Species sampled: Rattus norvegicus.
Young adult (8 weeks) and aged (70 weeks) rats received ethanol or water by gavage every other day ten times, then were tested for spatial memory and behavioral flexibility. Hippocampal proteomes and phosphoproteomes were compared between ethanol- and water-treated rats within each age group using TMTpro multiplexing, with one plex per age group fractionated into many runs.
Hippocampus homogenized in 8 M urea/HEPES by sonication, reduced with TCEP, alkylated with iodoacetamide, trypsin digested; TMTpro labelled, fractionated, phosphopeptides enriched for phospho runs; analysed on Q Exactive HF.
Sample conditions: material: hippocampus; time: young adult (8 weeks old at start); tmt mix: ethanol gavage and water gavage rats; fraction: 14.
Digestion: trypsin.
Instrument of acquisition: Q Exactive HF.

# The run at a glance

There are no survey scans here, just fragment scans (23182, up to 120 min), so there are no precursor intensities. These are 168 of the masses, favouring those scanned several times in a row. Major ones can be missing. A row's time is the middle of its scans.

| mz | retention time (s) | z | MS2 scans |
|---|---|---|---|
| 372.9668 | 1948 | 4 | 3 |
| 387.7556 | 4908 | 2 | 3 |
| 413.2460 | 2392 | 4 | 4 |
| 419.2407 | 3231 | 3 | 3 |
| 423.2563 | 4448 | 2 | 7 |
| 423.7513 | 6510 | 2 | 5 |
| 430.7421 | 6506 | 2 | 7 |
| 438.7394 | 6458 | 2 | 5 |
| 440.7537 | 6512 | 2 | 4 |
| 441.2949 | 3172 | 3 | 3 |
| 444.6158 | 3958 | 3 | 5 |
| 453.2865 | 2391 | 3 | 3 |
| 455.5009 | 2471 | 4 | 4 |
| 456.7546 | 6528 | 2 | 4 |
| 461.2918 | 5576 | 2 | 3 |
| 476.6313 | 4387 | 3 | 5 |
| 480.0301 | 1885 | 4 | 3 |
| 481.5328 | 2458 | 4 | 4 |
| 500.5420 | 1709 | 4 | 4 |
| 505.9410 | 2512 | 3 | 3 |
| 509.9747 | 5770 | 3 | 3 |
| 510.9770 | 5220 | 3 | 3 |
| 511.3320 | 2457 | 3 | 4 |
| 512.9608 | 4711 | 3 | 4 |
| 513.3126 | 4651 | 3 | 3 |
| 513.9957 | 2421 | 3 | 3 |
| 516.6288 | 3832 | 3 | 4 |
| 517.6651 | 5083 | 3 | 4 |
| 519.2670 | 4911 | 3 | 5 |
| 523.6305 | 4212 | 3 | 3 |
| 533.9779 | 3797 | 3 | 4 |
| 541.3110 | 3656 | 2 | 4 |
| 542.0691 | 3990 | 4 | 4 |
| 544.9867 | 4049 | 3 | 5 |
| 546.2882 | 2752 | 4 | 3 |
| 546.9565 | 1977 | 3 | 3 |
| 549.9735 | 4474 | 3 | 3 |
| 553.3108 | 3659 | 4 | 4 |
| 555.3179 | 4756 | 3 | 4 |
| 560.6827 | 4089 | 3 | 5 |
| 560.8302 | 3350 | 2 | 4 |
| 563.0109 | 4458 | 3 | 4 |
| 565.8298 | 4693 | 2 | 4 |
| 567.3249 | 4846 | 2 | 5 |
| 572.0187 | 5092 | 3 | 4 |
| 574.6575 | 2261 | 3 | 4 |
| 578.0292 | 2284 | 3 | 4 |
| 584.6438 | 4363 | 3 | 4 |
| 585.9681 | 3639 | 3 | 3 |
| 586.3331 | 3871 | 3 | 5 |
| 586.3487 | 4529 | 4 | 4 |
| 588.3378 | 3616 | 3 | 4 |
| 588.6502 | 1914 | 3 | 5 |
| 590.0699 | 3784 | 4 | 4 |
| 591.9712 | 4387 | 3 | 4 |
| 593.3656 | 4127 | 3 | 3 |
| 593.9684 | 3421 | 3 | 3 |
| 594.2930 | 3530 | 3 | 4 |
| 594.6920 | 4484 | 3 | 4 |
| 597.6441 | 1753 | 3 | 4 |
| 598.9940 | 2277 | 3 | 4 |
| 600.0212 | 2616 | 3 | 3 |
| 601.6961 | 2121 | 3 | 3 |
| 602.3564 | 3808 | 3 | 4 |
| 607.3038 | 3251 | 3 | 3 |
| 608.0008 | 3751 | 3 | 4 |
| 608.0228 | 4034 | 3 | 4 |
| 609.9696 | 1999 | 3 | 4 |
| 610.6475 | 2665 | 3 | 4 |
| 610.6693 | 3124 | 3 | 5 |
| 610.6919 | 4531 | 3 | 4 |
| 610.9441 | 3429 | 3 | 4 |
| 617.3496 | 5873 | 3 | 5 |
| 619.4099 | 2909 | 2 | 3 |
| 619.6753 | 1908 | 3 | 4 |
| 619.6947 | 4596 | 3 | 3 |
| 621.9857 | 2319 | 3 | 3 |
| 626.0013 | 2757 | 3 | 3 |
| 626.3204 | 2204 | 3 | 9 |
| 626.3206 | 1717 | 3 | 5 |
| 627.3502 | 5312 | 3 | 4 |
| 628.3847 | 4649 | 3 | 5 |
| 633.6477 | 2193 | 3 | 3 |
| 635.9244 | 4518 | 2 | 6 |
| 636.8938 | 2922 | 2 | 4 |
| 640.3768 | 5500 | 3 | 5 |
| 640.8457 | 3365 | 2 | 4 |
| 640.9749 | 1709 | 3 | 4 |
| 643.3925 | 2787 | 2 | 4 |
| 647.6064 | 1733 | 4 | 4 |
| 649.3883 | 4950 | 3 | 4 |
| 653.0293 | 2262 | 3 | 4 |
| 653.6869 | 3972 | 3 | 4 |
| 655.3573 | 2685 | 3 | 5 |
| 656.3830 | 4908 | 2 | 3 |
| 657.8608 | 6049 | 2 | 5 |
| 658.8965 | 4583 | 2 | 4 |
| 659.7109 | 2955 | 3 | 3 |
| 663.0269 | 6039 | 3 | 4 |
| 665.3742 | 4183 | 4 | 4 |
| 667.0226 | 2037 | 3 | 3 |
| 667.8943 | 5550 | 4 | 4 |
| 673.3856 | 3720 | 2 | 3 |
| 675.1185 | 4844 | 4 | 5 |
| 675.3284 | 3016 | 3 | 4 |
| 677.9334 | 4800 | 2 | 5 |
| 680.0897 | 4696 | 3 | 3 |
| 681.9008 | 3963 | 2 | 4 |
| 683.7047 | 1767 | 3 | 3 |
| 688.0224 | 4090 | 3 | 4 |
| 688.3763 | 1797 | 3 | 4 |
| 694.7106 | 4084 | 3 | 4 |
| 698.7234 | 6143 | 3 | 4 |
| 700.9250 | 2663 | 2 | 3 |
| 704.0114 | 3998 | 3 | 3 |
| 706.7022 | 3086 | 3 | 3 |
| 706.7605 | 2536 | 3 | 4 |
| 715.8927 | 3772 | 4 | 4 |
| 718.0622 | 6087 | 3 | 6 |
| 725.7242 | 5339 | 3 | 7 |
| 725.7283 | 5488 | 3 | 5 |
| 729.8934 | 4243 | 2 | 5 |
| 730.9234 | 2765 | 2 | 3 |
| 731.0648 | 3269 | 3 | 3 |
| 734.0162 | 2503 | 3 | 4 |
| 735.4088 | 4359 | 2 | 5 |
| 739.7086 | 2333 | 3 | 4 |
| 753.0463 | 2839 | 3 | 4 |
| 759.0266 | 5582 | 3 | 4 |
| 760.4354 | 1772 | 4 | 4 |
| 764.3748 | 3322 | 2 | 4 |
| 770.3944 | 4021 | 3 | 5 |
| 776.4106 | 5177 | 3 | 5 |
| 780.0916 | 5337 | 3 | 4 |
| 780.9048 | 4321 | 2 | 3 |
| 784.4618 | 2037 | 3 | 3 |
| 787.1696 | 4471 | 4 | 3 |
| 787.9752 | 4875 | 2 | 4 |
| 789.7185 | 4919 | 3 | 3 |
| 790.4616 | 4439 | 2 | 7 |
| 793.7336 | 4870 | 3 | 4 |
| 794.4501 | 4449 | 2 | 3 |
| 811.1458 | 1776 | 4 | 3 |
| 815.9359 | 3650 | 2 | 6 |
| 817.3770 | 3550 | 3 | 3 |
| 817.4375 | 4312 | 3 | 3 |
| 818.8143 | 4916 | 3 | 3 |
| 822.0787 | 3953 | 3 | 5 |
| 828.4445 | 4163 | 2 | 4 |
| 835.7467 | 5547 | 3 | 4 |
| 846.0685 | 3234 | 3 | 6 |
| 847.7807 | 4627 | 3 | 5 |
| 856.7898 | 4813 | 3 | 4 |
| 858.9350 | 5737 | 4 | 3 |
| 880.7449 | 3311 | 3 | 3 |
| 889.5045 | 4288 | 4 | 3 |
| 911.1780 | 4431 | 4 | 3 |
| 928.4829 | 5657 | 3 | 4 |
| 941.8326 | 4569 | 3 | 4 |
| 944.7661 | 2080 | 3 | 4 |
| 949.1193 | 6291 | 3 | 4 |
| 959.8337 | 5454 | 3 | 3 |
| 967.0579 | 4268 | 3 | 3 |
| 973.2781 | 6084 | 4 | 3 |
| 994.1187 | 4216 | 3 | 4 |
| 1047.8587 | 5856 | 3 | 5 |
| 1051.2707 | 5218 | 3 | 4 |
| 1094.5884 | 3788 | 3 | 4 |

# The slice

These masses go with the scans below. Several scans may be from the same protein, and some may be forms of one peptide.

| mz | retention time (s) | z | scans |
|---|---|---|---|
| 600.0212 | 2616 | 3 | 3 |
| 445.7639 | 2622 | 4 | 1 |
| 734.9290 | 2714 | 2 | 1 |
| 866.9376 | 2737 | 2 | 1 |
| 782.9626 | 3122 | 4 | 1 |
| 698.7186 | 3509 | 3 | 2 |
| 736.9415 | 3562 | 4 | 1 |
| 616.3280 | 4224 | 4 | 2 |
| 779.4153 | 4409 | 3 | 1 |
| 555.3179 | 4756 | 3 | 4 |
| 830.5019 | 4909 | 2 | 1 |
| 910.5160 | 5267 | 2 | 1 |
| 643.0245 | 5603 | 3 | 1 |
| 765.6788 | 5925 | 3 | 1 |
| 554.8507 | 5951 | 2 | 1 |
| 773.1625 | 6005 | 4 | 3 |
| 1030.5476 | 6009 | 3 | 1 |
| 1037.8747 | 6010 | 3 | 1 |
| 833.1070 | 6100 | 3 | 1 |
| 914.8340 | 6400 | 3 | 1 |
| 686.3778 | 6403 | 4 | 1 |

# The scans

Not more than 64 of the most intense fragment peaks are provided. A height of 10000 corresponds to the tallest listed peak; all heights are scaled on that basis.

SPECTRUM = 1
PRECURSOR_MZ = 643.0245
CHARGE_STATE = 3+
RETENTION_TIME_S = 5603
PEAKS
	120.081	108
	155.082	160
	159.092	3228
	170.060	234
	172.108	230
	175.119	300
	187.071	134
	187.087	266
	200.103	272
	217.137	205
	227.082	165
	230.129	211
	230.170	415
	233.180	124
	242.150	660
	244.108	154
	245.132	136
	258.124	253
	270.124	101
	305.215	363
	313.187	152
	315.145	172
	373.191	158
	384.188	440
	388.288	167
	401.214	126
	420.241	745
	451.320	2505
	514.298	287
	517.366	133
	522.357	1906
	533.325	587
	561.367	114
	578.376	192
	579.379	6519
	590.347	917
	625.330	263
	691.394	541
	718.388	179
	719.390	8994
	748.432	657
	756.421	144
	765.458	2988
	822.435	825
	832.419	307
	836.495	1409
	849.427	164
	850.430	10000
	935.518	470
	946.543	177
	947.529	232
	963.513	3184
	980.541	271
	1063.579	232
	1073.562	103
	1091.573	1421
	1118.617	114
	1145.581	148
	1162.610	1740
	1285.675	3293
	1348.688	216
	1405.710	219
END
Leading candidate: (tmtpro)-DLGEMLQAWGAK(tmtpro)
Probability correct: 0.99
From: Coiled-coil domain-containing protein 22 (Ccdc22, P86182)
Marked peaks: imm(W) = 159.092, internal-QA-CO = 172.108, internal-GE = 187.071, internal-QA = 200.103, internal-ML-CO = 217.137, internal-AW-CO = 230.129, internal-LQ = 242.150, internal-WG = 244.108, internal-ML = 245.132, internal-AW = 258.124, cleaved tag = 305.215, internal-LQA = 313.187, internal-AWG = 315.145, internal-MLQ = 373.191, b1 = 420.241, y1 = 451.320, y2 = 522.357, b2 = 533.325, y3-H2O = 561.367, y3 = 579.379, b3 = 590.347, a4 = 691.394, b4 = 719.390, y4-NH3 = 748.432, y4 = 765.458, a5 = 822.435, b5-H2O = 832.419, y5 = 836.495, b5 = 850.430, a6 = 935.518, y6-NH3 = 947.529, b6 = 963.513, a7 = 1063.579, b7-H2O = 1073.562, b7 = 1091.573, b8-NH3 = 1145.581, b8 = 1162.610, b9 = 1348.688, b10 = 1405.710

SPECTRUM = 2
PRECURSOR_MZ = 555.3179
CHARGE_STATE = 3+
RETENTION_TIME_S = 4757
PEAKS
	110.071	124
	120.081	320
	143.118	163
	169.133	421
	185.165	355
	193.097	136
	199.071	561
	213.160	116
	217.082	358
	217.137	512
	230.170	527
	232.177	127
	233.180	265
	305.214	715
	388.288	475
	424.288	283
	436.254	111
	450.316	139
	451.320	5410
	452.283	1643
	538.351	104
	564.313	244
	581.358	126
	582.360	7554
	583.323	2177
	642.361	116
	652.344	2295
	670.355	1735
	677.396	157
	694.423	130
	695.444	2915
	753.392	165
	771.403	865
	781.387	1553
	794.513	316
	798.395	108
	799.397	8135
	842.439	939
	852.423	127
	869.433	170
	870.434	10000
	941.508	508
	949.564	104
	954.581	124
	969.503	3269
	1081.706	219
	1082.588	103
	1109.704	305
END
Leading candidate: (tmtpro)-FMSEAVIMK(tmtpro)
Probability correct: 0.99
From: Protein-tyrosine kinase 2-beta (Ptk2b, P70600)
Marked peaks: imm(F) = 120.081, internal-VI-CO = 185.165, internal-SE-H2O = 199.071, internal-VI = 213.160, internal-SE = 217.082, cleaved tag = 305.214, a1 = 424.288, y1 = 451.320, b1 = 452.283, y2 = 582.360, b2 = 583.323, a3 = 642.361, b3-H2O = 652.344, b3 = 670.355, y3 = 695.444, a4 = 771.403, b4-H2O = 781.387, y4 = 794.513, b4 = 799.397, a5 = 842.439, b5-H2O = 852.423, b5 = 870.434, a6 = 941.508, b6 = 969.503, b7 = 1082.588

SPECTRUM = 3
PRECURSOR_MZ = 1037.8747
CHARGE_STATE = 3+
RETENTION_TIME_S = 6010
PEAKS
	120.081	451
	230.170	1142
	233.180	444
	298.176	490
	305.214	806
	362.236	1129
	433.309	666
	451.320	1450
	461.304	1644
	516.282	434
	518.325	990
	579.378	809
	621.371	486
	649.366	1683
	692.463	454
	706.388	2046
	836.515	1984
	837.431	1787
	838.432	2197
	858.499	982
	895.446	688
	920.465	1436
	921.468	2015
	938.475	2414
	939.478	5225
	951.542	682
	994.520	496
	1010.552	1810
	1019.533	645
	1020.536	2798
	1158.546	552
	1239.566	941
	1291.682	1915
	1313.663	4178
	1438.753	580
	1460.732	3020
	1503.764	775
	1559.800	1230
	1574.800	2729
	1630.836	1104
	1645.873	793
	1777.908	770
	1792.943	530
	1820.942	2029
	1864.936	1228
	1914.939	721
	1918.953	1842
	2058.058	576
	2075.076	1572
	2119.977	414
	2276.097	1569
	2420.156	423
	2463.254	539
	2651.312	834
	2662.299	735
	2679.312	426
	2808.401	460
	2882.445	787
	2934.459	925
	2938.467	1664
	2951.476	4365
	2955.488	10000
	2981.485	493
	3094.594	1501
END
Leading candidate: (tmtpro)-GVGMGMTVPISFAVFPNEDGSLQK(tmtpro) + a sodium ion in place of a proton (+21.982 Da) (site open)
Probability correct: 0.90
From: Heme-binding protein 1 (Hebp1, A0A9K3Y6Z3)
Marked peaks: imm(F) = 120.081, internal-TVP = 298.176, cleaved tag = 305.214, b1 = 362.236, a2 = 433.309, y1 = 451.320, b2 = 461.304, internal-PISFA = 516.282, b3 = 518.325, y2 = 579.378, a4 = 621.371, b4 = 649.366, y3 = 692.463, b5 = 706.388, y5 = 836.515, b6 = 837.431, b7-H2O = 920.465, b7 = 938.475, y6 = 951.542, b8-H2O = 1019.533, y9 = 1313.663, y10 = 1460.732, y11 = 1559.800, y12 = 1630.836, y13 = 1777.908, y14 = 1864.936, y16-NH3 = 2058.058, y16 = 2075.076, b19 = 2276.097, b21 = 2420.156, y20 = 2463.254, y22 = 2651.312

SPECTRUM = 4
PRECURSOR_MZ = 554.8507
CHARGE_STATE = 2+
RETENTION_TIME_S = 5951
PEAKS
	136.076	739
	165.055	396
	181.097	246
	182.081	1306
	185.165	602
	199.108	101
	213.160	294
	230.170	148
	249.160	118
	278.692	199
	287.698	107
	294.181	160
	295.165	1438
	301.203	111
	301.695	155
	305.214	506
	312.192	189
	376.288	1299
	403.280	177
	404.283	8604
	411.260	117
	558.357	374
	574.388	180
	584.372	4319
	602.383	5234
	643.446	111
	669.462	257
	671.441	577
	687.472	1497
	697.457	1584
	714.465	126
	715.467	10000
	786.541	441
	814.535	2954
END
Leading candidate: (tmtpro)-VPTLVLY
Probability correct: 0.98
From: Protein-tyrosine kinase 2-beta (Ptk2b, P70600)
Marked peaks: imm(Y) = 136.076, internal-PT-H2O = 181.097, y1 = 182.081, internal-LV-CO = 185.165, internal-PT = 199.108, internal-LV = 213.160, internal-PTL-H2O = 294.181, y2 = 295.165, cleaved tag = 305.214, internal-PTL = 312.192, a1 = 376.288, b1 = 404.283, internal-PTLV = 411.260, a3 = 574.388, b3-H2O = 584.372, b3 = 602.383, a4 = 687.472, b4-H2O = 697.457, b4 = 715.467, a5 = 786.541, b5 = 814.535

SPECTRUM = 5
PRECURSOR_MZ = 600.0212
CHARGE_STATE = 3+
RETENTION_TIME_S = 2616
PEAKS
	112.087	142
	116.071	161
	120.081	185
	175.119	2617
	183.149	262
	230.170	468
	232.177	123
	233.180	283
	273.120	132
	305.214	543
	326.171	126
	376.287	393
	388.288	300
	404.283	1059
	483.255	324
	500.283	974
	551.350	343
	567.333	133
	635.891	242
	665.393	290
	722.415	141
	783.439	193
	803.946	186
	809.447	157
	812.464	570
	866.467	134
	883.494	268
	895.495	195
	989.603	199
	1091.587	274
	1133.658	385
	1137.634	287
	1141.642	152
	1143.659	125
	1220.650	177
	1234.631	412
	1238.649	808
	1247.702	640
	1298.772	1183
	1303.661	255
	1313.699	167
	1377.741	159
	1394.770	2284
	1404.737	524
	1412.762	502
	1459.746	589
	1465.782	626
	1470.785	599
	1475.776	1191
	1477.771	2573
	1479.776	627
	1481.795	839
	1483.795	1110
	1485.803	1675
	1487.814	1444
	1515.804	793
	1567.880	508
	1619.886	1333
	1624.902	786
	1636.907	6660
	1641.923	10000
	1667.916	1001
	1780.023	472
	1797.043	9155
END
Leading candidate: (tmtpro)-VFNGSGK(tmtpro)PIDR
Probability correct: 0.99
From: V-type proton ATPase subunit B, brain isoform (Atp6v1b2, P62815)
Marked peaks: imm(R-NH3) = 112.087, imm(F) = 120.081, y1 = 175.119, y2-NH3 = 273.120, cleaved tag = 305.214, internal-PID = 326.171, a1 = 376.287, b1 = 404.283, y4-NH3 = 483.255, y4 = 500.283, b2 = 551.350, y8^2 = 567.333, b3 = 665.393, b4 = 722.415, b5 = 809.447, b10^2 = 812.464, b6 = 866.467, y6 = 989.603, y8 = 1133.658, y9 = 1247.702, b7 = 1298.772, y10-NH3 = 1377.741, y10 = 1394.770

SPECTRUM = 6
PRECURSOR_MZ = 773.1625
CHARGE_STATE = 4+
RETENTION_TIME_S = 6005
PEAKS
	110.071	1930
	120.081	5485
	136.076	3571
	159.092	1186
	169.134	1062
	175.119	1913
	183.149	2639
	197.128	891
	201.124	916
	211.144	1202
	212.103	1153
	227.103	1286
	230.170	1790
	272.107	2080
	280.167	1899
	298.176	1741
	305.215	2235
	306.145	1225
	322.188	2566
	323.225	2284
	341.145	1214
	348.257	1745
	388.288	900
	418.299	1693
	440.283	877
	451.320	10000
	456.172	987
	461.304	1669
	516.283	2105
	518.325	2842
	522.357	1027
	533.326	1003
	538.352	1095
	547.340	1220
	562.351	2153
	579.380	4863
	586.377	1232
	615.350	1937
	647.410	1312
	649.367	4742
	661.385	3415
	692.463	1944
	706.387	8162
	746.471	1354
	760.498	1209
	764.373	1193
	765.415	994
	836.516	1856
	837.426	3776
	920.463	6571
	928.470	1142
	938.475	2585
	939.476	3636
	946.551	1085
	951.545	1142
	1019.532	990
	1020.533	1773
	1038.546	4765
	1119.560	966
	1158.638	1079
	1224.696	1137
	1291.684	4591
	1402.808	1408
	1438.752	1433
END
Compared with scan 3, the neutral mass is about 21.98 Da lighter. The peaks in common include that scan's b5, b6, b7, y1, y2, y3, y5 and y6. Shifted by that mass: that scan's y9 to 1291.684, y10 to 1438.752.
Leading candidate: (tmtpro)-GVGMGMTVPISFAVFPNEDGSLQK(tmtpro)
Probability correct: 0.99
From: Heme-binding protein 1 (Hebp1, A0A9K3Y6Z3)
Marked peaks: imm(F) = 120.081, internal-VP-CO = 169.134, internal-PI-CO = 183.149, internal-VP = 197.128, internal-TV = 201.124, internal-PI = 211.144, internal-PN = 212.103, internal-TVP-H2O = 280.167, internal-TVP = 298.176, cleaved tag = 305.215, internal-SFA = 306.145, internal-PNE = 341.145, y1 = 451.320, internal-PNED = 456.172, b2 = 461.304, internal-PISFA = 516.283, b3 = 518.325, y2-NH3 = 562.351, y2 = 579.380, internal-PISFAV = 615.350, b4 = 649.367, y3 = 692.463, b5 = 706.387, y5 = 836.516, b6 = 837.426, b7-H2O = 920.463, b7 = 938.475, y6 = 951.545, b8-H2O = 1019.532, y9 = 1291.684, y10 = 1438.752

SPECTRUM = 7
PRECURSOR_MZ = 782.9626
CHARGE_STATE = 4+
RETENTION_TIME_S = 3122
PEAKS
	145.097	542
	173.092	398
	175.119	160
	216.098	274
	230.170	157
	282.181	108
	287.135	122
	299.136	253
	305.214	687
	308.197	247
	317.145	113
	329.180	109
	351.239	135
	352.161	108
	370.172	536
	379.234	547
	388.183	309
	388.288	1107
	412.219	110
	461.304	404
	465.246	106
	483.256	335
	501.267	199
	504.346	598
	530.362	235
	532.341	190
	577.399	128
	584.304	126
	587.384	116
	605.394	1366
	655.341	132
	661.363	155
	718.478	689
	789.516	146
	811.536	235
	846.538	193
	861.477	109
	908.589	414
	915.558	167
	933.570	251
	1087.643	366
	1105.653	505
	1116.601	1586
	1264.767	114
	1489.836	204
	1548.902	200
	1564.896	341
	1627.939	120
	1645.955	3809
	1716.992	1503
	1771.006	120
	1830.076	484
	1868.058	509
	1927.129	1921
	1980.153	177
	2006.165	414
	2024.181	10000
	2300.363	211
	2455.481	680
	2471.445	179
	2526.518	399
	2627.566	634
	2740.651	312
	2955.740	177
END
Leading candidate: TASGALTAK(tmtpro)PPLAPK(tmtpro)PGTTVASGVTAR
Probability correct: 0.99
From: TBC1 domain family, member 10b (Predicted) (Tbc1d10b, A6I9M3)
Marked peaks: a2 = 145.097, b2 = 173.092, y1 = 175.119, internal-ASG = 216.098, internal-PLA = 282.181, internal-ASGA = 287.135, b4-H2O = 299.136, cleaved tag = 305.214, internal-PPL = 308.197, b4 = 317.145, internal-SGAL = 329.180, b5-H2O = 370.172, internal-PPLA = 379.234, b5 = 388.183, b6-H2O = 483.256, b6 = 501.267, internal-AK(tmtpro) = 504.346, internal-K(tmtpro)P = 530.362, b7-H2O = 584.304, internal-K(tmtpro)PG = 587.384, internal-TAK(tmtpro) = 605.394, b8-H2O = 655.341, y7 = 661.363, internal-LTAK(tmtpro) = 718.478, internal-PLAPK(tmtpro) = 811.536, y9 = 861.477, internal-PPLAPK(tmtpro) = 908.589, b9-H2O = 1087.643, b9 = 1105.653, y12 = 1116.601, y13 = 1548.902, y14-H2O = 1627.939, y14 = 1645.955, y15 = 1716.992, y16 = 1830.076, y17 = 1927.129, y18-H2O = 2006.165, y18 = 2024.181

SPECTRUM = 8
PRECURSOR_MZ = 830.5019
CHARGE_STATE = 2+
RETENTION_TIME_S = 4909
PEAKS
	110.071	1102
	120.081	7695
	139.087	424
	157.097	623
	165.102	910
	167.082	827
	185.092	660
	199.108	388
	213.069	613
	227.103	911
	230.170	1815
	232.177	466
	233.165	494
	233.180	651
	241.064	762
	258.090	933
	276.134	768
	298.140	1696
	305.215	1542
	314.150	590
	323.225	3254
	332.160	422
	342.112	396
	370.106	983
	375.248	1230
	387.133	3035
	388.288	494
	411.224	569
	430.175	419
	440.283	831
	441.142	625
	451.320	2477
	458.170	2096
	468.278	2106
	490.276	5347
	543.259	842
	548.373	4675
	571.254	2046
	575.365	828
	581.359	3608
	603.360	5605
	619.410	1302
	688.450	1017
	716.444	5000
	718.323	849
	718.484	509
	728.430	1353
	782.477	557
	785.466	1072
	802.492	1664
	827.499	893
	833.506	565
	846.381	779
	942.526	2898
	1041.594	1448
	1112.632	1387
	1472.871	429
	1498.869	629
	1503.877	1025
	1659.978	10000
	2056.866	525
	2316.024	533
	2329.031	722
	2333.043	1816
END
Leading candidate: (tmtpro)-YIFVDVAPK(tmtpro)
Probability correct: 0.99
From: Mitochondrial import inner membrane translocase subunit Tim21 (Timm21, Q5U2X7)
Marked peaks: imm(F) = 120.081, cleaved tag = 305.215, a1 = 440.283, y1 = 451.320, b1 = 468.278, y2 = 548.373, b2 = 581.359, y3 = 619.410, y4 = 718.484, b3 = 728.430, b4 = 827.499, y5 = 833.506, b5 = 942.526, b6 = 1041.594, b7 = 1112.632

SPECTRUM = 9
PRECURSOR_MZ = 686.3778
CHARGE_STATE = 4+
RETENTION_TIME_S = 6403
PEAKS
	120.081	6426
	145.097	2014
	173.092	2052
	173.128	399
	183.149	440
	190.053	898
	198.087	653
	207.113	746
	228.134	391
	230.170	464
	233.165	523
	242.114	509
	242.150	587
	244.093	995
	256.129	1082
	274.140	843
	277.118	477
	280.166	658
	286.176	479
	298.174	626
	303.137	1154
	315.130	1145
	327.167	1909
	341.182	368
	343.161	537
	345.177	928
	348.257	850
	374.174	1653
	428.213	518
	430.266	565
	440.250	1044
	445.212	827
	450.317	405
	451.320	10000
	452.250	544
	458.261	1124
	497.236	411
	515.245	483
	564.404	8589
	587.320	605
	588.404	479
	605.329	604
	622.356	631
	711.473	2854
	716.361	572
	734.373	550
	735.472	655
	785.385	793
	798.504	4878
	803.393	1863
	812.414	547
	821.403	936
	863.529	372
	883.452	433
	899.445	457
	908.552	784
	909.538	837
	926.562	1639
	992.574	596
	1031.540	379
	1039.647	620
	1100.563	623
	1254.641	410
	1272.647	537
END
Leading candidate: TATALFESPLSATVQDALQSFLK(tmtpro)
Probability correct: 0.99
From: Regulator of microtubule dynamics protein 3 (Rmdn3, Q66H15)
Marked peaks: imm(F) = 120.081, a2 = 145.097, b2 = 173.092, internal-VQ = 228.134, internal-LQ = 242.150, internal-QD = 244.093, b3-H2O = 256.129, b3 = 274.140, internal-FE = 277.118, internal-SPL-H2O = 280.166, internal-TAL = 286.176, internal-SPL = 298.174, internal-QDA = 315.130, b4-H2O = 327.167, internal-VQD = 343.161, b4 = 345.177, internal-QDAL = 428.213, a5 = 430.266, b5-H2O = 440.250, y1 = 451.320, b5 = 458.261, y2 = 564.404, b6-H2O = 587.320, b6 = 605.329, y3 = 711.473, b7-H2O = 716.361, b7 = 734.373, y4 = 798.504, b8-H2O = 803.393, b8 = 821.403, y5-H2O = 908.552, y5-NH3 = 909.538, y5 = 926.562, b10 = 1031.540, y6 = 1039.647, b11-H2O = 1100.563, b13-H2O = 1272.647

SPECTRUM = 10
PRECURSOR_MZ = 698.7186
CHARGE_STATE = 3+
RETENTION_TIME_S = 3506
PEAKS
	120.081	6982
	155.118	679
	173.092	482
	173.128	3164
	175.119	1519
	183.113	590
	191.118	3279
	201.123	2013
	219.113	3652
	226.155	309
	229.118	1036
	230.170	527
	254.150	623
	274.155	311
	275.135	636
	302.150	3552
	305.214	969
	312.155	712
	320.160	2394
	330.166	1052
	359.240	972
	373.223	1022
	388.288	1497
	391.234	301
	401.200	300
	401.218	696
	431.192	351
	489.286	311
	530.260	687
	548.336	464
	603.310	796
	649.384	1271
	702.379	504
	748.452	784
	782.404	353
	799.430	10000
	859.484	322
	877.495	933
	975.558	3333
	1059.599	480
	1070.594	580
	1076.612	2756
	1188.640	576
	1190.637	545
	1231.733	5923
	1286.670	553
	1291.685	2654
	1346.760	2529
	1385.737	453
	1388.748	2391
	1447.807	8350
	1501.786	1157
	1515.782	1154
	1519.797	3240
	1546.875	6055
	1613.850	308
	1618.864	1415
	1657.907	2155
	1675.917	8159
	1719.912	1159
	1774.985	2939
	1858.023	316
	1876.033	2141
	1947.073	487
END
Leading candidate: FATVEVTDK(tmtpro)PVDEALR
Probability correct: 0.99
From: Heme-binding protein 1 (Hebp1, A0A9K3Y6Z3)
Marked peaks: imm(F) = 120.081, internal-AT = 173.092, internal-TV-CO = 173.128, y1 = 175.119, internal-TV-H2O = 183.113, a2 = 191.118, internal-TV = 201.123, b2 = 219.113, internal-VE = 229.118, b3-H2O = 302.150, cleaved tag = 305.214, internal-PVD = 312.155, b3 = 320.160, internal-TVE = 330.166, y3 = 359.240, internal-ATVE = 401.200, b4-H2O = 401.218, b5-H2O = 530.260, internal-DK(tmtpro) = 548.336, y5 = 603.310, internal-TDK(tmtpro) = 649.384, y6 = 702.379, internal-VTDK(tmtpro) = 748.452, y7-NH3 = 782.404, y7 = 799.430, y8 = 1231.733, y9 = 1346.760, y10 = 1447.807, y11 = 1546.875, y12-H2O = 1657.907, y12 = 1675.917, y13 = 1774.985, y14-H2O = 1858.023, y14 = 1876.033, y15 = 1947.073

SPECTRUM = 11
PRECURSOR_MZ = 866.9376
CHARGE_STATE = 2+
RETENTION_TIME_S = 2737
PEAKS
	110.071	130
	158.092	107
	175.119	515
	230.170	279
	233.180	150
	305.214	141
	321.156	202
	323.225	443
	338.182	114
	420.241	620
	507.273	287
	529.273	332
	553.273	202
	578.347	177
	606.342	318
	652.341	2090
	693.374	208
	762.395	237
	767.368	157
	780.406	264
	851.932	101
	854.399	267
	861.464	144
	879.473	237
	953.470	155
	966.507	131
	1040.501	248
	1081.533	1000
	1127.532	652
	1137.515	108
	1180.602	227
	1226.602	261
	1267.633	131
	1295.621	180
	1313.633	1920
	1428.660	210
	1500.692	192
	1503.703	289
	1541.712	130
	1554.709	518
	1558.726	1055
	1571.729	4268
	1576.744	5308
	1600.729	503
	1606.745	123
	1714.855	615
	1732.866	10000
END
Leading candidate: (tmtpro)-DSVSSVSDVSQYR
Probability correct: 0.99
From: Epidermal growth factor receptor kinase substrate 8 (Eps8, F1M3L7)
Marked peaks: y1-NH3 = 158.092, y1 = 175.119, cleaved tag = 305.214, y2-NH3 = 321.156, y2 = 338.182, b1 = 420.241, b2 = 507.273, y4 = 553.273, a3 = 578.347, b3 = 606.342, y5 = 652.341, b4 = 693.374, b5-H2O = 762.395, y6 = 767.368, b5 = 780.406, y7 = 854.399, b6-H2O = 861.464, b6 = 879.473, y8 = 953.470, b7 = 966.507, y9 = 1040.501, b8 = 1081.533, y10 = 1127.532, b9 = 1180.602, y11 = 1226.602, b10 = 1267.633, y12-H2O = 1295.621, y12 = 1313.633, p = 1732.866

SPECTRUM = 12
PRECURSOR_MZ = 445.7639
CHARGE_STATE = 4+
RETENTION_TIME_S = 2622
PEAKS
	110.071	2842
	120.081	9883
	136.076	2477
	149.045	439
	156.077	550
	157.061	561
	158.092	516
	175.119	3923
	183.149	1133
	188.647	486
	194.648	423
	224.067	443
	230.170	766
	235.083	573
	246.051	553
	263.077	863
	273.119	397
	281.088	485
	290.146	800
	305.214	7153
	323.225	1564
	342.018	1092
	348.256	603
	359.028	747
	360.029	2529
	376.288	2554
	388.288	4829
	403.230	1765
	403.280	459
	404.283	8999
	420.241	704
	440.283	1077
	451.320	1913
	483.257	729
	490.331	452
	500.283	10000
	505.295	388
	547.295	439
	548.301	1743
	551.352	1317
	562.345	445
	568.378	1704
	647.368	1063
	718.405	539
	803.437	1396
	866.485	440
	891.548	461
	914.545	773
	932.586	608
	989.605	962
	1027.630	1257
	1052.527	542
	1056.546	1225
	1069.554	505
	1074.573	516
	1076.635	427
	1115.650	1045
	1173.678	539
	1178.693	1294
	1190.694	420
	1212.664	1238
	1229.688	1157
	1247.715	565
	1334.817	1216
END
Relative to scan 5, this peptide measures about 18.02 Da lighter. The peaks in common include scan 5's b1, b2, y1, y4 and y6. Shifted by that mass: scan 5's y8 to 1115.650, y9 to 1229.688.
Leading candidate: (tmtpro)-VFNGS(-h2o)GK(tmtpro)PIDR
Probability correct: 0.80
From: V-type proton ATPase subunit B, brain isoform (Atp6v1b2, P62815), if the peptide is right
Marked peaks: imm(F) = 120.081, y1-NH3 = 158.092, y1 = 175.119, y2-NH3 = 273.119, y2 = 290.146, cleaved tag = 305.214, a1 = 376.288, y3 = 403.230, b1 = 404.283, y4-NH3 = 483.257, internal-GK(tmtpro) = 490.331, y4 = 500.283, b2 = 551.352, y5 = 932.586, y6 = 989.605, y8 = 1115.650, y9-NH3 = 1212.664, y9 = 1229.688

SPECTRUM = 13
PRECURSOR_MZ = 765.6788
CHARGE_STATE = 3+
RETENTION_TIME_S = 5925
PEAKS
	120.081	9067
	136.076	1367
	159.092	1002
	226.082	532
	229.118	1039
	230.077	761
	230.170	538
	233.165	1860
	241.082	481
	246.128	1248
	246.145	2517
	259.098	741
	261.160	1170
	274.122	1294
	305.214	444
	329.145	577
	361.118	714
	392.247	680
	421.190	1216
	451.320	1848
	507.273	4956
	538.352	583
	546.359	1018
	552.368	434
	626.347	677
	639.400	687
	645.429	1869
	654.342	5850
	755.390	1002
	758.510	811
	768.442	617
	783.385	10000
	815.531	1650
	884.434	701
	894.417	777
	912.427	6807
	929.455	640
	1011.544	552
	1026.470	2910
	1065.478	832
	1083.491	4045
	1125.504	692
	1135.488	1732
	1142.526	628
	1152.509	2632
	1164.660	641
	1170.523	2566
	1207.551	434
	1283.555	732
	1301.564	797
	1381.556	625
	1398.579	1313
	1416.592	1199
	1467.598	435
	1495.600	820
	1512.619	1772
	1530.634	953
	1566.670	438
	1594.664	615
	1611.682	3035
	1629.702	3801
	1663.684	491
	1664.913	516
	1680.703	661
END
Leading candidate: (tmtpro)-SDFEENGSMDNVC(cam)LFLN
Probability correct: 0.99
From: V-type proton ATPase subunit B, brain isoform (Atp6v1b2, P62815)
Marked peaks: imm(F) = 120.081, y2-NH3 = 229.118, internal-DN = 230.077, internal-LF-CO = 233.165, internal-C(cam)L-CO = 246.128, y2 = 246.145, internal-LF = 261.160, internal-C(cam)L = 274.122, cleaved tag = 305.214, internal-DNV = 329.145, internal-MDN = 361.118, b1 = 392.247, internal-C(cam)LF = 421.190, b2 = 507.273, a3 = 626.347, b3 = 654.342, a4 = 755.390, b4 = 783.385, a5 = 884.434, b5-H2O = 894.417, b5 = 912.427, b6 = 1026.470, b7-H2O = 1065.478, b7 = 1083.491, y9 = 1125.504, a8 = 1142.526, b8-H2O = 1152.509, b8 = 1170.523, b9-H2O = 1283.555, b9 = 1301.564, b10-H2O = 1398.579, b10 = 1416.592, b11 = 1530.634, b12-H2O = 1611.682, b12 = 1629.702

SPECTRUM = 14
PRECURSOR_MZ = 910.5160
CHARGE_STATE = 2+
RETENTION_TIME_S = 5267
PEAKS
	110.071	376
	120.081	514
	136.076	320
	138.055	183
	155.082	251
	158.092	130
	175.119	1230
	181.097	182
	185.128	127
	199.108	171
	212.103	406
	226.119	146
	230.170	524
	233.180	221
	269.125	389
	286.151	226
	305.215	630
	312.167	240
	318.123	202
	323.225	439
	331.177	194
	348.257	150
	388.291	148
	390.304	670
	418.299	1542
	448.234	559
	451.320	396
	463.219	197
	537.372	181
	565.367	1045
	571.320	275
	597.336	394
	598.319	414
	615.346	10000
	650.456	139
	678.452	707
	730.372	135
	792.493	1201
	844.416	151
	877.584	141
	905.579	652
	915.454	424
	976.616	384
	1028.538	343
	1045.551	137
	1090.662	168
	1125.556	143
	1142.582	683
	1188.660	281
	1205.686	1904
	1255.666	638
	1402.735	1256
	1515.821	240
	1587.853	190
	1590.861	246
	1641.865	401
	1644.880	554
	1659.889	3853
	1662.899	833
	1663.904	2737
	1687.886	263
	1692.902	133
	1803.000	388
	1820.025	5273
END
Leading candidate: (tmtpro)-LFLNLANDPTIER
Probability correct: 0.99
From: V-type proton ATPase subunit B, brain isoform (Atp6v1b2, P62815)
Marked peaks: imm(F) = 120.081, y1-NH3 = 158.092, y1 = 175.119, internal-PT-H2O = 181.097, internal-LA = 185.128, internal-PT = 199.108, y2-H2O = 286.151, cleaved tag = 305.215, a1 = 390.304, b1 = 418.299, a2 = 537.372, b2 = 565.367, y5-H2O = 597.336, y5-NH3 = 598.319, y5 = 615.346, a3 = 650.456, b3 = 678.452, y6 = 730.372, b4 = 792.493, y7 = 844.416, a5 = 877.584, b5 = 905.579, y8 = 915.454, b6 = 976.616, y9 = 1028.538, b7 = 1090.662, y10-NH3 = 1125.556, y10 = 1142.582, b8-NH3 = 1188.660, b8 = 1205.686, y11 = 1255.666, y12 = 1402.735, p = 1820.025

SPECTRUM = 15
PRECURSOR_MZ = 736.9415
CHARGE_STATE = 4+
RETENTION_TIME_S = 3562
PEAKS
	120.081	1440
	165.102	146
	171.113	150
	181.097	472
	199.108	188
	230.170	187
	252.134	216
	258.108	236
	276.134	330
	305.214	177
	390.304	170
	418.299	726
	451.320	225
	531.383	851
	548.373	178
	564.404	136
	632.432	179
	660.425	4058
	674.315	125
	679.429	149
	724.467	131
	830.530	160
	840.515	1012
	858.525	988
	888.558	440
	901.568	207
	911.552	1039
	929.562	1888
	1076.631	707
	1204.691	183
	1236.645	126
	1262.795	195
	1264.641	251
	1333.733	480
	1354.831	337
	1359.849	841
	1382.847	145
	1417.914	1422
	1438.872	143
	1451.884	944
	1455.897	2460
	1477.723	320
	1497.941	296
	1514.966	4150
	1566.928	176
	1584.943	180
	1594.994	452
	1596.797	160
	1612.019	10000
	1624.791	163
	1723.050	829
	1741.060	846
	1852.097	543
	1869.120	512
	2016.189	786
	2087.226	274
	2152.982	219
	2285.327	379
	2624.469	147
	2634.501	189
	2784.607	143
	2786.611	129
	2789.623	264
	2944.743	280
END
Leading candidate: (tmtpro)-ILEPTAFQEPPPK(tmtpro)PSRPK(tmtpro)
Probability correct: 0.99
From: Protein-tyrosine kinase 2-beta (Ptk2b, P70600)
Marked peaks: imm(F) = 120.081, internal-PT-CO = 171.113, internal-PT-H2O = 181.097, internal-PT = 199.108, internal-QE = 258.108, internal-FQ = 276.134, cleaved tag = 305.214, a1 = 390.304, b1 = 418.299, y1 = 451.320, b2 = 531.383, y2 = 548.373, a3 = 632.432, b3 = 660.425, internal-PTAFQE = 674.315, internal-PPPK(tmtpro) = 724.467, a5 = 830.530, b5-H2O = 840.515, b5 = 858.525, y5 = 888.558, a6 = 901.568, b6-H2O = 911.552, b6 = 929.562, b7 = 1076.631, b8 = 1204.691, b9 = 1333.733, y7 = 1417.914, y8-NH3 = 1497.941, y8 = 1514.966, y9-NH3 = 1594.994, y9 = 1612.019, y10-H2O = 1723.050, y10 = 1741.060, y11-NH3 = 1852.097, y11 = 1869.120, y12 = 2016.189, y13 = 2087.226, y15 = 2285.327, p = 2944.743

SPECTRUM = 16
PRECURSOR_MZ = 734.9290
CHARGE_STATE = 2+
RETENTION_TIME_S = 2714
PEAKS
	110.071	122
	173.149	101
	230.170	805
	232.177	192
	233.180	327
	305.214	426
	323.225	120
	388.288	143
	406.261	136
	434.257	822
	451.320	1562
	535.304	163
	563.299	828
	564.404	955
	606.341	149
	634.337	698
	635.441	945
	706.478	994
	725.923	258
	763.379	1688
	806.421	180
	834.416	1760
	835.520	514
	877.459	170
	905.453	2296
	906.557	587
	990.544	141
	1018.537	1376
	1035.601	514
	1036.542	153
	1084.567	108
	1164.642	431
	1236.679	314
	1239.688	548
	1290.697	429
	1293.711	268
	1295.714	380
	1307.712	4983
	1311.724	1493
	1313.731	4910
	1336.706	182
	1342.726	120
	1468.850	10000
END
Leading candidate: (tmtpro)-EEAEAALK(tmtpro)
Probability correct: 0.99
From: Regulator of microtubule dynamics protein 3 (Rmdn3, Q66H15)
Marked peaks: cleaved tag = 305.214, a1 = 406.261, b1 = 434.257, y1 = 451.320, a2 = 535.304, b2 = 563.299, y2 = 564.404, a3 = 606.341, b3 = 634.337, y3 = 635.441, y4 = 706.478, p-H2O^2 = 725.923, b4 = 763.379, a5 = 806.421, b5 = 834.416, y5 = 835.520, a6 = 877.459, b6 = 905.453, y6 = 906.557, a7 = 990.544, b7 = 1018.537, y7 = 1035.601, p = 1468.850

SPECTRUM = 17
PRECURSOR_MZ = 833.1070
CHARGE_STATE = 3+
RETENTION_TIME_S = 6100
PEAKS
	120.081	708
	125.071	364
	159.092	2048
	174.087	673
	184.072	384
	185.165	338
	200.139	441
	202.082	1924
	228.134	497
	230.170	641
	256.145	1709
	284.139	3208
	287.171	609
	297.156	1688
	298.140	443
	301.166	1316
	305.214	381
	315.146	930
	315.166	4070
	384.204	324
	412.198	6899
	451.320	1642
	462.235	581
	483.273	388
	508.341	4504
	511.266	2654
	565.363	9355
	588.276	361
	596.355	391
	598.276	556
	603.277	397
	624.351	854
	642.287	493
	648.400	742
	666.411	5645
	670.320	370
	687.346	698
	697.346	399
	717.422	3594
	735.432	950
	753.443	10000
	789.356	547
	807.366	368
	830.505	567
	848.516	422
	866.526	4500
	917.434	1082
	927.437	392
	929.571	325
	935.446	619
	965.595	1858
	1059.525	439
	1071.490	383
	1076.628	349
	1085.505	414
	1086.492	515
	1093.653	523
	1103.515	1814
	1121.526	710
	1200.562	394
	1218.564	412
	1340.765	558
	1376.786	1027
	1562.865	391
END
Leading candidate: NSLFGSVETWPWQVLSTGGK(tmtpro)
Probability correct: 0.99
From: Heme-binding protein 1 (Hebp1, A0A9K3Y6Z3)
Marked peaks: imm(F) = 120.081, imm(W) = 159.092, a2 = 174.087, b2-H2O = 184.072, internal-QV-CO = 200.139, b2 = 202.082, internal-QV = 228.134, internal-WP-CO = 256.145, internal-WP = 284.139, a3 = 287.171, b3-H2O = 297.156, b3-NH3 = 298.140, cleaved tag = 305.214, internal-WQ = 315.146, b3 = 315.166, internal-PWQ = 412.198, y1 = 451.320, b4 = 462.235, y2 = 508.341, internal-PWQV = 511.266, y3 = 565.363, b6-H2O = 588.276, internal-WPWQ = 598.276, internal-PWQVL = 624.351, y4-H2O = 648.400, y4 = 666.411, b7-H2O = 687.346, y5-H2O = 735.432, y5 = 753.443, y6-H2O = 848.516, y6 = 866.526, b9-H2O = 917.434, b9 = 935.446, y7 = 965.595, y8-NH3 = 1076.628, y8 = 1093.653, b10-H2O = 1103.515, b10 = 1121.526, b11-H2O = 1200.562, y10 = 1376.786, y11 = 1562.865

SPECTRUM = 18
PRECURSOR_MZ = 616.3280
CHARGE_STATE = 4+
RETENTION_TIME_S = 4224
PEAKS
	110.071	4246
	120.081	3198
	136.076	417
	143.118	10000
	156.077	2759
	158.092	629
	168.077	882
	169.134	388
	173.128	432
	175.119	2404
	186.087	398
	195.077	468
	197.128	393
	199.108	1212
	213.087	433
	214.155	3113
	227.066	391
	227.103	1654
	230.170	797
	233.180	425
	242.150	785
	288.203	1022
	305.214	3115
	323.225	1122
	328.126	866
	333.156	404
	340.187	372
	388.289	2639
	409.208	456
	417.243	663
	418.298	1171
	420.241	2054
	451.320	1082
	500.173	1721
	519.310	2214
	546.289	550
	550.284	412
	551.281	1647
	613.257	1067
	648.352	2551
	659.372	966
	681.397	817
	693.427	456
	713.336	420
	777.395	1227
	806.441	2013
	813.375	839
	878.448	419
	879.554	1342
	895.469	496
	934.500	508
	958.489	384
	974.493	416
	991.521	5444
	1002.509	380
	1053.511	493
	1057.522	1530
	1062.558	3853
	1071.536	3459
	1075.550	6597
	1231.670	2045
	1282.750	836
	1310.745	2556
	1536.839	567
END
Leading candidate: (tmtpro)-DVEETK(tmtpro)PELSLLGDGDH
Probability correct: 0.99
From: Isoamyl acetate-hydrolyzing esterase 1 homolog (Iah1, Q711G3)
Marked peaks: imm(H) = 110.071, y1 = 156.077, cleaved tag = 305.214, y3 = 328.126, internal-PEL = 340.187, b1 = 420.241, y5 = 500.173, b2 = 519.310, y6 = 613.257, b3 = 648.352, b4 = 777.395, y8 = 813.375, b5 = 878.448, a6 = 1282.750, b6 = 1310.745, b8 = 1536.839

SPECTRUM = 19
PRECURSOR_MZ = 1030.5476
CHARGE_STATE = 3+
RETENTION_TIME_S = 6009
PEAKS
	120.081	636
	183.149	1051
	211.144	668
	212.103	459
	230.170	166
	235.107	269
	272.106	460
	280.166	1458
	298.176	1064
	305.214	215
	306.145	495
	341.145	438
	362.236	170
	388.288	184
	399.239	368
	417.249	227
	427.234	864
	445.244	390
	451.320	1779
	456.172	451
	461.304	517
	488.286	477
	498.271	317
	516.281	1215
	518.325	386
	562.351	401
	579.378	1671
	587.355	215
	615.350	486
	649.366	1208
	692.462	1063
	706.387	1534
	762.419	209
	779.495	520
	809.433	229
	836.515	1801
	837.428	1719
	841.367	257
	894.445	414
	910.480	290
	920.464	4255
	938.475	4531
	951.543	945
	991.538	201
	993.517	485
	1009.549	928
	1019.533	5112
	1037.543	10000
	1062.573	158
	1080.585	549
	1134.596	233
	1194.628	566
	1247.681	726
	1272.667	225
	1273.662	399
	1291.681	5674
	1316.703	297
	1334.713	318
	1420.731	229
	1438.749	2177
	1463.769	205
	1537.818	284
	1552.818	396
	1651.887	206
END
Same neutral mass as scan 6, in a different charge state and at about the same time. Recurring here: that scan's b7, y1, y2, y3, y5, y6, y9 and y10.
Leading candidate: (tmtpro)-GVGMGMTVPISFAVFPNEDGSLQK(tmtpro)
Probability correct: 0.99
From: Heme-binding protein 1 (Hebp1, A0A9K3Y6Z3)
Marked peaks: imm(F) = 120.081, internal-PI-CO = 183.149, internal-PI = 211.144, internal-PN = 212.103, internal-SF = 235.107, internal-TVP-H2O = 280.166, internal-TVP = 298.176, cleaved tag = 305.214, internal-SFA = 306.145, internal-PNE = 341.145, b1 = 362.236, internal-PISF = 445.244, y1 = 451.320, internal-PNED = 456.172, b2 = 461.304, internal-PISFA = 516.281, b3 = 518.325, y2-NH3 = 562.351, y2 = 579.378, internal-PISFAV = 615.350, b4 = 649.366, y3 = 692.462, b5 = 706.387, y4 = 779.495, a6 = 809.433, y5 = 836.515, b6 = 837.428, a7 = 910.480, b7-H2O = 920.464, b7 = 938.475, y6 = 951.543, a8 = 1009.549, b8-H2O = 1019.533, b8 = 1037.543, y7-H2O = 1062.573, y7 = 1080.585, b9 = 1134.596, y8 = 1194.628, b10 = 1247.681, y9-H2O = 1273.662, y9 = 1291.681, b11-H2O = 1316.703, b11 = 1334.713, y10-H2O = 1420.731, y10 = 1438.749, b12-H2O = 1463.769, y11 = 1537.818, b13 = 1552.818, b14 = 1651.887

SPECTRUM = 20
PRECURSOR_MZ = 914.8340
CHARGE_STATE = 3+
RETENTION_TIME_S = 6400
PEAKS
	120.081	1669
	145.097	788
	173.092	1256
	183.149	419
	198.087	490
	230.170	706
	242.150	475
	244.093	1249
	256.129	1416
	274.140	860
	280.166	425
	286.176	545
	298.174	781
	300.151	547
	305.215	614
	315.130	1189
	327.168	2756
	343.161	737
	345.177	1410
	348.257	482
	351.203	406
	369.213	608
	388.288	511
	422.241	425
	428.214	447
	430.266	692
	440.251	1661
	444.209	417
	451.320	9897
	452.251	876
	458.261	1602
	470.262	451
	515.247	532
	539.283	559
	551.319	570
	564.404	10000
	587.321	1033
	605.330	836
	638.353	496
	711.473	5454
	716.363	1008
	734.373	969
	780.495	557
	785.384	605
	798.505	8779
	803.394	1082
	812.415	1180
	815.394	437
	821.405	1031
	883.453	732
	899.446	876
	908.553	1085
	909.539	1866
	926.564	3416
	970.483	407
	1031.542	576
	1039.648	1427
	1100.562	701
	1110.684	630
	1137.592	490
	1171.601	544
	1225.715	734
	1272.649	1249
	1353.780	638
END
The same neutral mass as scan 9, in a different charge state and at about the same time. Shared peaks include that scan's b8, b10, y1, y2, y3, y4, y5 and y6.
Leading candidate: TATALFESPLSATVQDALQSFLK(tmtpro)
Probability correct: 0.99
From: Regulator of microtubule dynamics protein 3 (Rmdn3, Q66H15)
Marked peaks: imm(F) = 120.081, a2 = 145.097, b2 = 173.092, internal-LQ = 242.150, internal-QD = 244.093, b3-H2O = 256.129, b3 = 274.140, internal-SPL-H2O = 280.166, internal-TAL = 286.176, internal-SPL = 298.174, cleaved tag = 305.215, internal-QDA = 315.130, b4-H2O = 327.168, internal-VQD = 343.161, b4 = 345.177, internal-PLSA = 369.213, internal-QDAL = 428.214, a5 = 430.266, b5-H2O = 440.251, internal-TVQD = 444.209, y1 = 451.320, b5 = 458.261, internal-PLSAT = 470.262, y2 = 564.404, b6-H2O = 587.321, b6 = 605.330, y3 = 711.473, b7-H2O = 716.363, b7 = 734.373, y4-H2O = 780.495, y4 = 798.505, b8-H2O = 803.394, b8 = 821.405, y5-H2O = 908.553, y5-NH3 = 909.539, y5 = 926.564, b10 = 1031.542, y6 = 1039.648, b11-H2O = 1100.562, y7 = 1110.684, b12-H2O = 1171.601, y8 = 1225.715, b13-H2O = 1272.649, y9 = 1353.780

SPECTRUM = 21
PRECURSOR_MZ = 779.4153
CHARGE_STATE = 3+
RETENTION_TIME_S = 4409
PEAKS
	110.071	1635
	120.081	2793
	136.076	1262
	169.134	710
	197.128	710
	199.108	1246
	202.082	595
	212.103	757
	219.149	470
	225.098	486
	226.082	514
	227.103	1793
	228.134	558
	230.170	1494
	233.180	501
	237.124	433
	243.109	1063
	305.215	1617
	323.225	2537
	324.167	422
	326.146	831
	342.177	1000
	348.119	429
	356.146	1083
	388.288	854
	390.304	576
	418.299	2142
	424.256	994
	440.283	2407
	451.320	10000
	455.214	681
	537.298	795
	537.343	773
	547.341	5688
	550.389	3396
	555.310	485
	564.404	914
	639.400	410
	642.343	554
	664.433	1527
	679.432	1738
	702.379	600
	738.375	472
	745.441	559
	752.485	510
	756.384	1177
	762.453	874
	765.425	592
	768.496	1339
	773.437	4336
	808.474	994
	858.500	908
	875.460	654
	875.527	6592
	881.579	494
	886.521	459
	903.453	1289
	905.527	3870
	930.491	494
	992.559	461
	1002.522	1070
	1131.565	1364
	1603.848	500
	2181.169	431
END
Leading candidate: QNVPVINITYDSSPEEVK(tmtpro)
Probability correct: 0.99
From: Epidermal growth factor receptor kinase substrate 8 (Eps8, F1M3L7)
Marked peaks: imm(Y) = 136.076, b2-H2O = 225.098, b2-NH3 = 226.082, b2 = 243.109, cleaved tag = 305.215, b3-H2O = 324.167, b3 = 342.177, internal-PEE = 356.146, internal-PVIN = 424.256, y1 = 451.320, internal-PEEV = 455.214, internal-PVINI = 537.343, y2 = 550.389, y3 = 679.432, b7 = 765.425, y4 = 808.474, y5 = 905.527, y6 = 992.559

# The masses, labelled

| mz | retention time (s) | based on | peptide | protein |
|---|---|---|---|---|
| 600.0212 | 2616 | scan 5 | (tmtpro)-VFNGSGK(tmtpro)PIDR | Atp6v1b2 |
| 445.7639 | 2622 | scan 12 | (tmtpro)-VFNGS(-h2o)GK(tmtpro)PIDR (uncertain) | Atp6v1b2, if the peptide is right |
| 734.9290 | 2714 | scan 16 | (tmtpro)-EEAEAALK(tmtpro) | Rmdn3 |
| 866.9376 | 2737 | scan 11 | (tmtpro)-DSVSSVSDVSQYR | Eps8 |
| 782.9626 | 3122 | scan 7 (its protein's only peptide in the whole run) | TASGALTAK(tmtpro)PPLAPK(tmtpro)PGTTVASGVTAR | Tbc1d10b (rests on one peptide) |
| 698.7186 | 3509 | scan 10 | FATVEVTDK(tmtpro)PVDEALR | Hebp1 |
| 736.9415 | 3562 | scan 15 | (tmtpro)-ILEPTAFQEPPPK(tmtpro)PSRPK(tmtpro) | Ptk2b |
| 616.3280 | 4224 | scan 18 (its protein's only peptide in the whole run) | (tmtpro)-DVEETK(tmtpro)PELSLLGDGDH | Iah1 (rests on one peptide) |
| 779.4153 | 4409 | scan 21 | QNVPVINITYDSSPEEVK(tmtpro) | Eps8 |
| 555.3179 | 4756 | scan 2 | (tmtpro)-FMSEAVIMK(tmtpro) | Ptk2b |
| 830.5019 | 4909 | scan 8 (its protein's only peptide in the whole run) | (tmtpro)-YIFVDVAPK(tmtpro) | Timm21 (rests on one peptide) |
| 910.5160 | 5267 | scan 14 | (tmtpro)-LFLNLANDPTIER | Atp6v1b2 |
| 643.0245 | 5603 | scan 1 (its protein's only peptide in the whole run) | (tmtpro)-DLGEMLQAWGAK(tmtpro) | Ccdc22 (rests on one peptide) |
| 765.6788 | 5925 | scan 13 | (tmtpro)-SDFEENGSMDNVC(cam)LFLN | Atp6v1b2 |
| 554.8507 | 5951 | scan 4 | (tmtpro)-VPTLVLY | Ptk2b |
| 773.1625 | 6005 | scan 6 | (tmtpro)-GVGMGMTVPISFAVFPNEDGSLQK(tmtpro) | Hebp1 |
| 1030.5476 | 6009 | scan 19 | (tmtpro)-GVGMGMTVPISFAVFPNEDGSLQK(tmtpro) | Hebp1 |
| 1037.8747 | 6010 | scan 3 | (tmtpro)-GVGMGMTVPISFAVFPNEDGSLQK(tmtpro) with a sodium ion in place of a proton (+21.982 Da) (unlocalised) | Hebp1 |
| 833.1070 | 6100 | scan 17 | NSLFGSVETWPWQVLSTGGK(tmtpro) | Hebp1 |
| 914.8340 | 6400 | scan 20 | TATALFESPLSATVQDALQSFLK(tmtpro) | Rmdn3 |
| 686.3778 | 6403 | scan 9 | TATALFESPLSATVQDALQSFLK(tmtpro) | Rmdn3 |

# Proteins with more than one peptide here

- Scans 2, 4 and 15: 3 peptides of Protein-tyrosine kinase 2-beta (Ptk2b, P70600). These scans cover residues 471-479, 523-529 and 704-721 of its 1009 residues.
- Scans 3, 6, 10, 17 and 19: 3 peptides of Heme-binding protein 1 (Hebp1, A0A9K3Y6Z3). These scans cover residues 7-26, 41-56 and 73-96 of its 190 residues.
- Scans 5, 13 and 14: 3 peptides of V-type proton ATPase subunit B, brain isoform (Atp6v1b2, P62815). These scans cover residues 131-141 and 246-271 of its 511 residues. Scan 12 may belong here too.
- Scans 9, 16 and 20: 2 peptides of Regulator of microtubule dynamics protein 3 (Rmdn3, Q66H15). These scans cover residues 307-314 and 387-409 of its 471 residues.
- Scans 11 and 21: 2 peptides of Epidermal growth factor receptor kinase substrate 8 (Eps8, F1M3L7). These scans cover residues 54-66 and 714-731 of its 822 residues.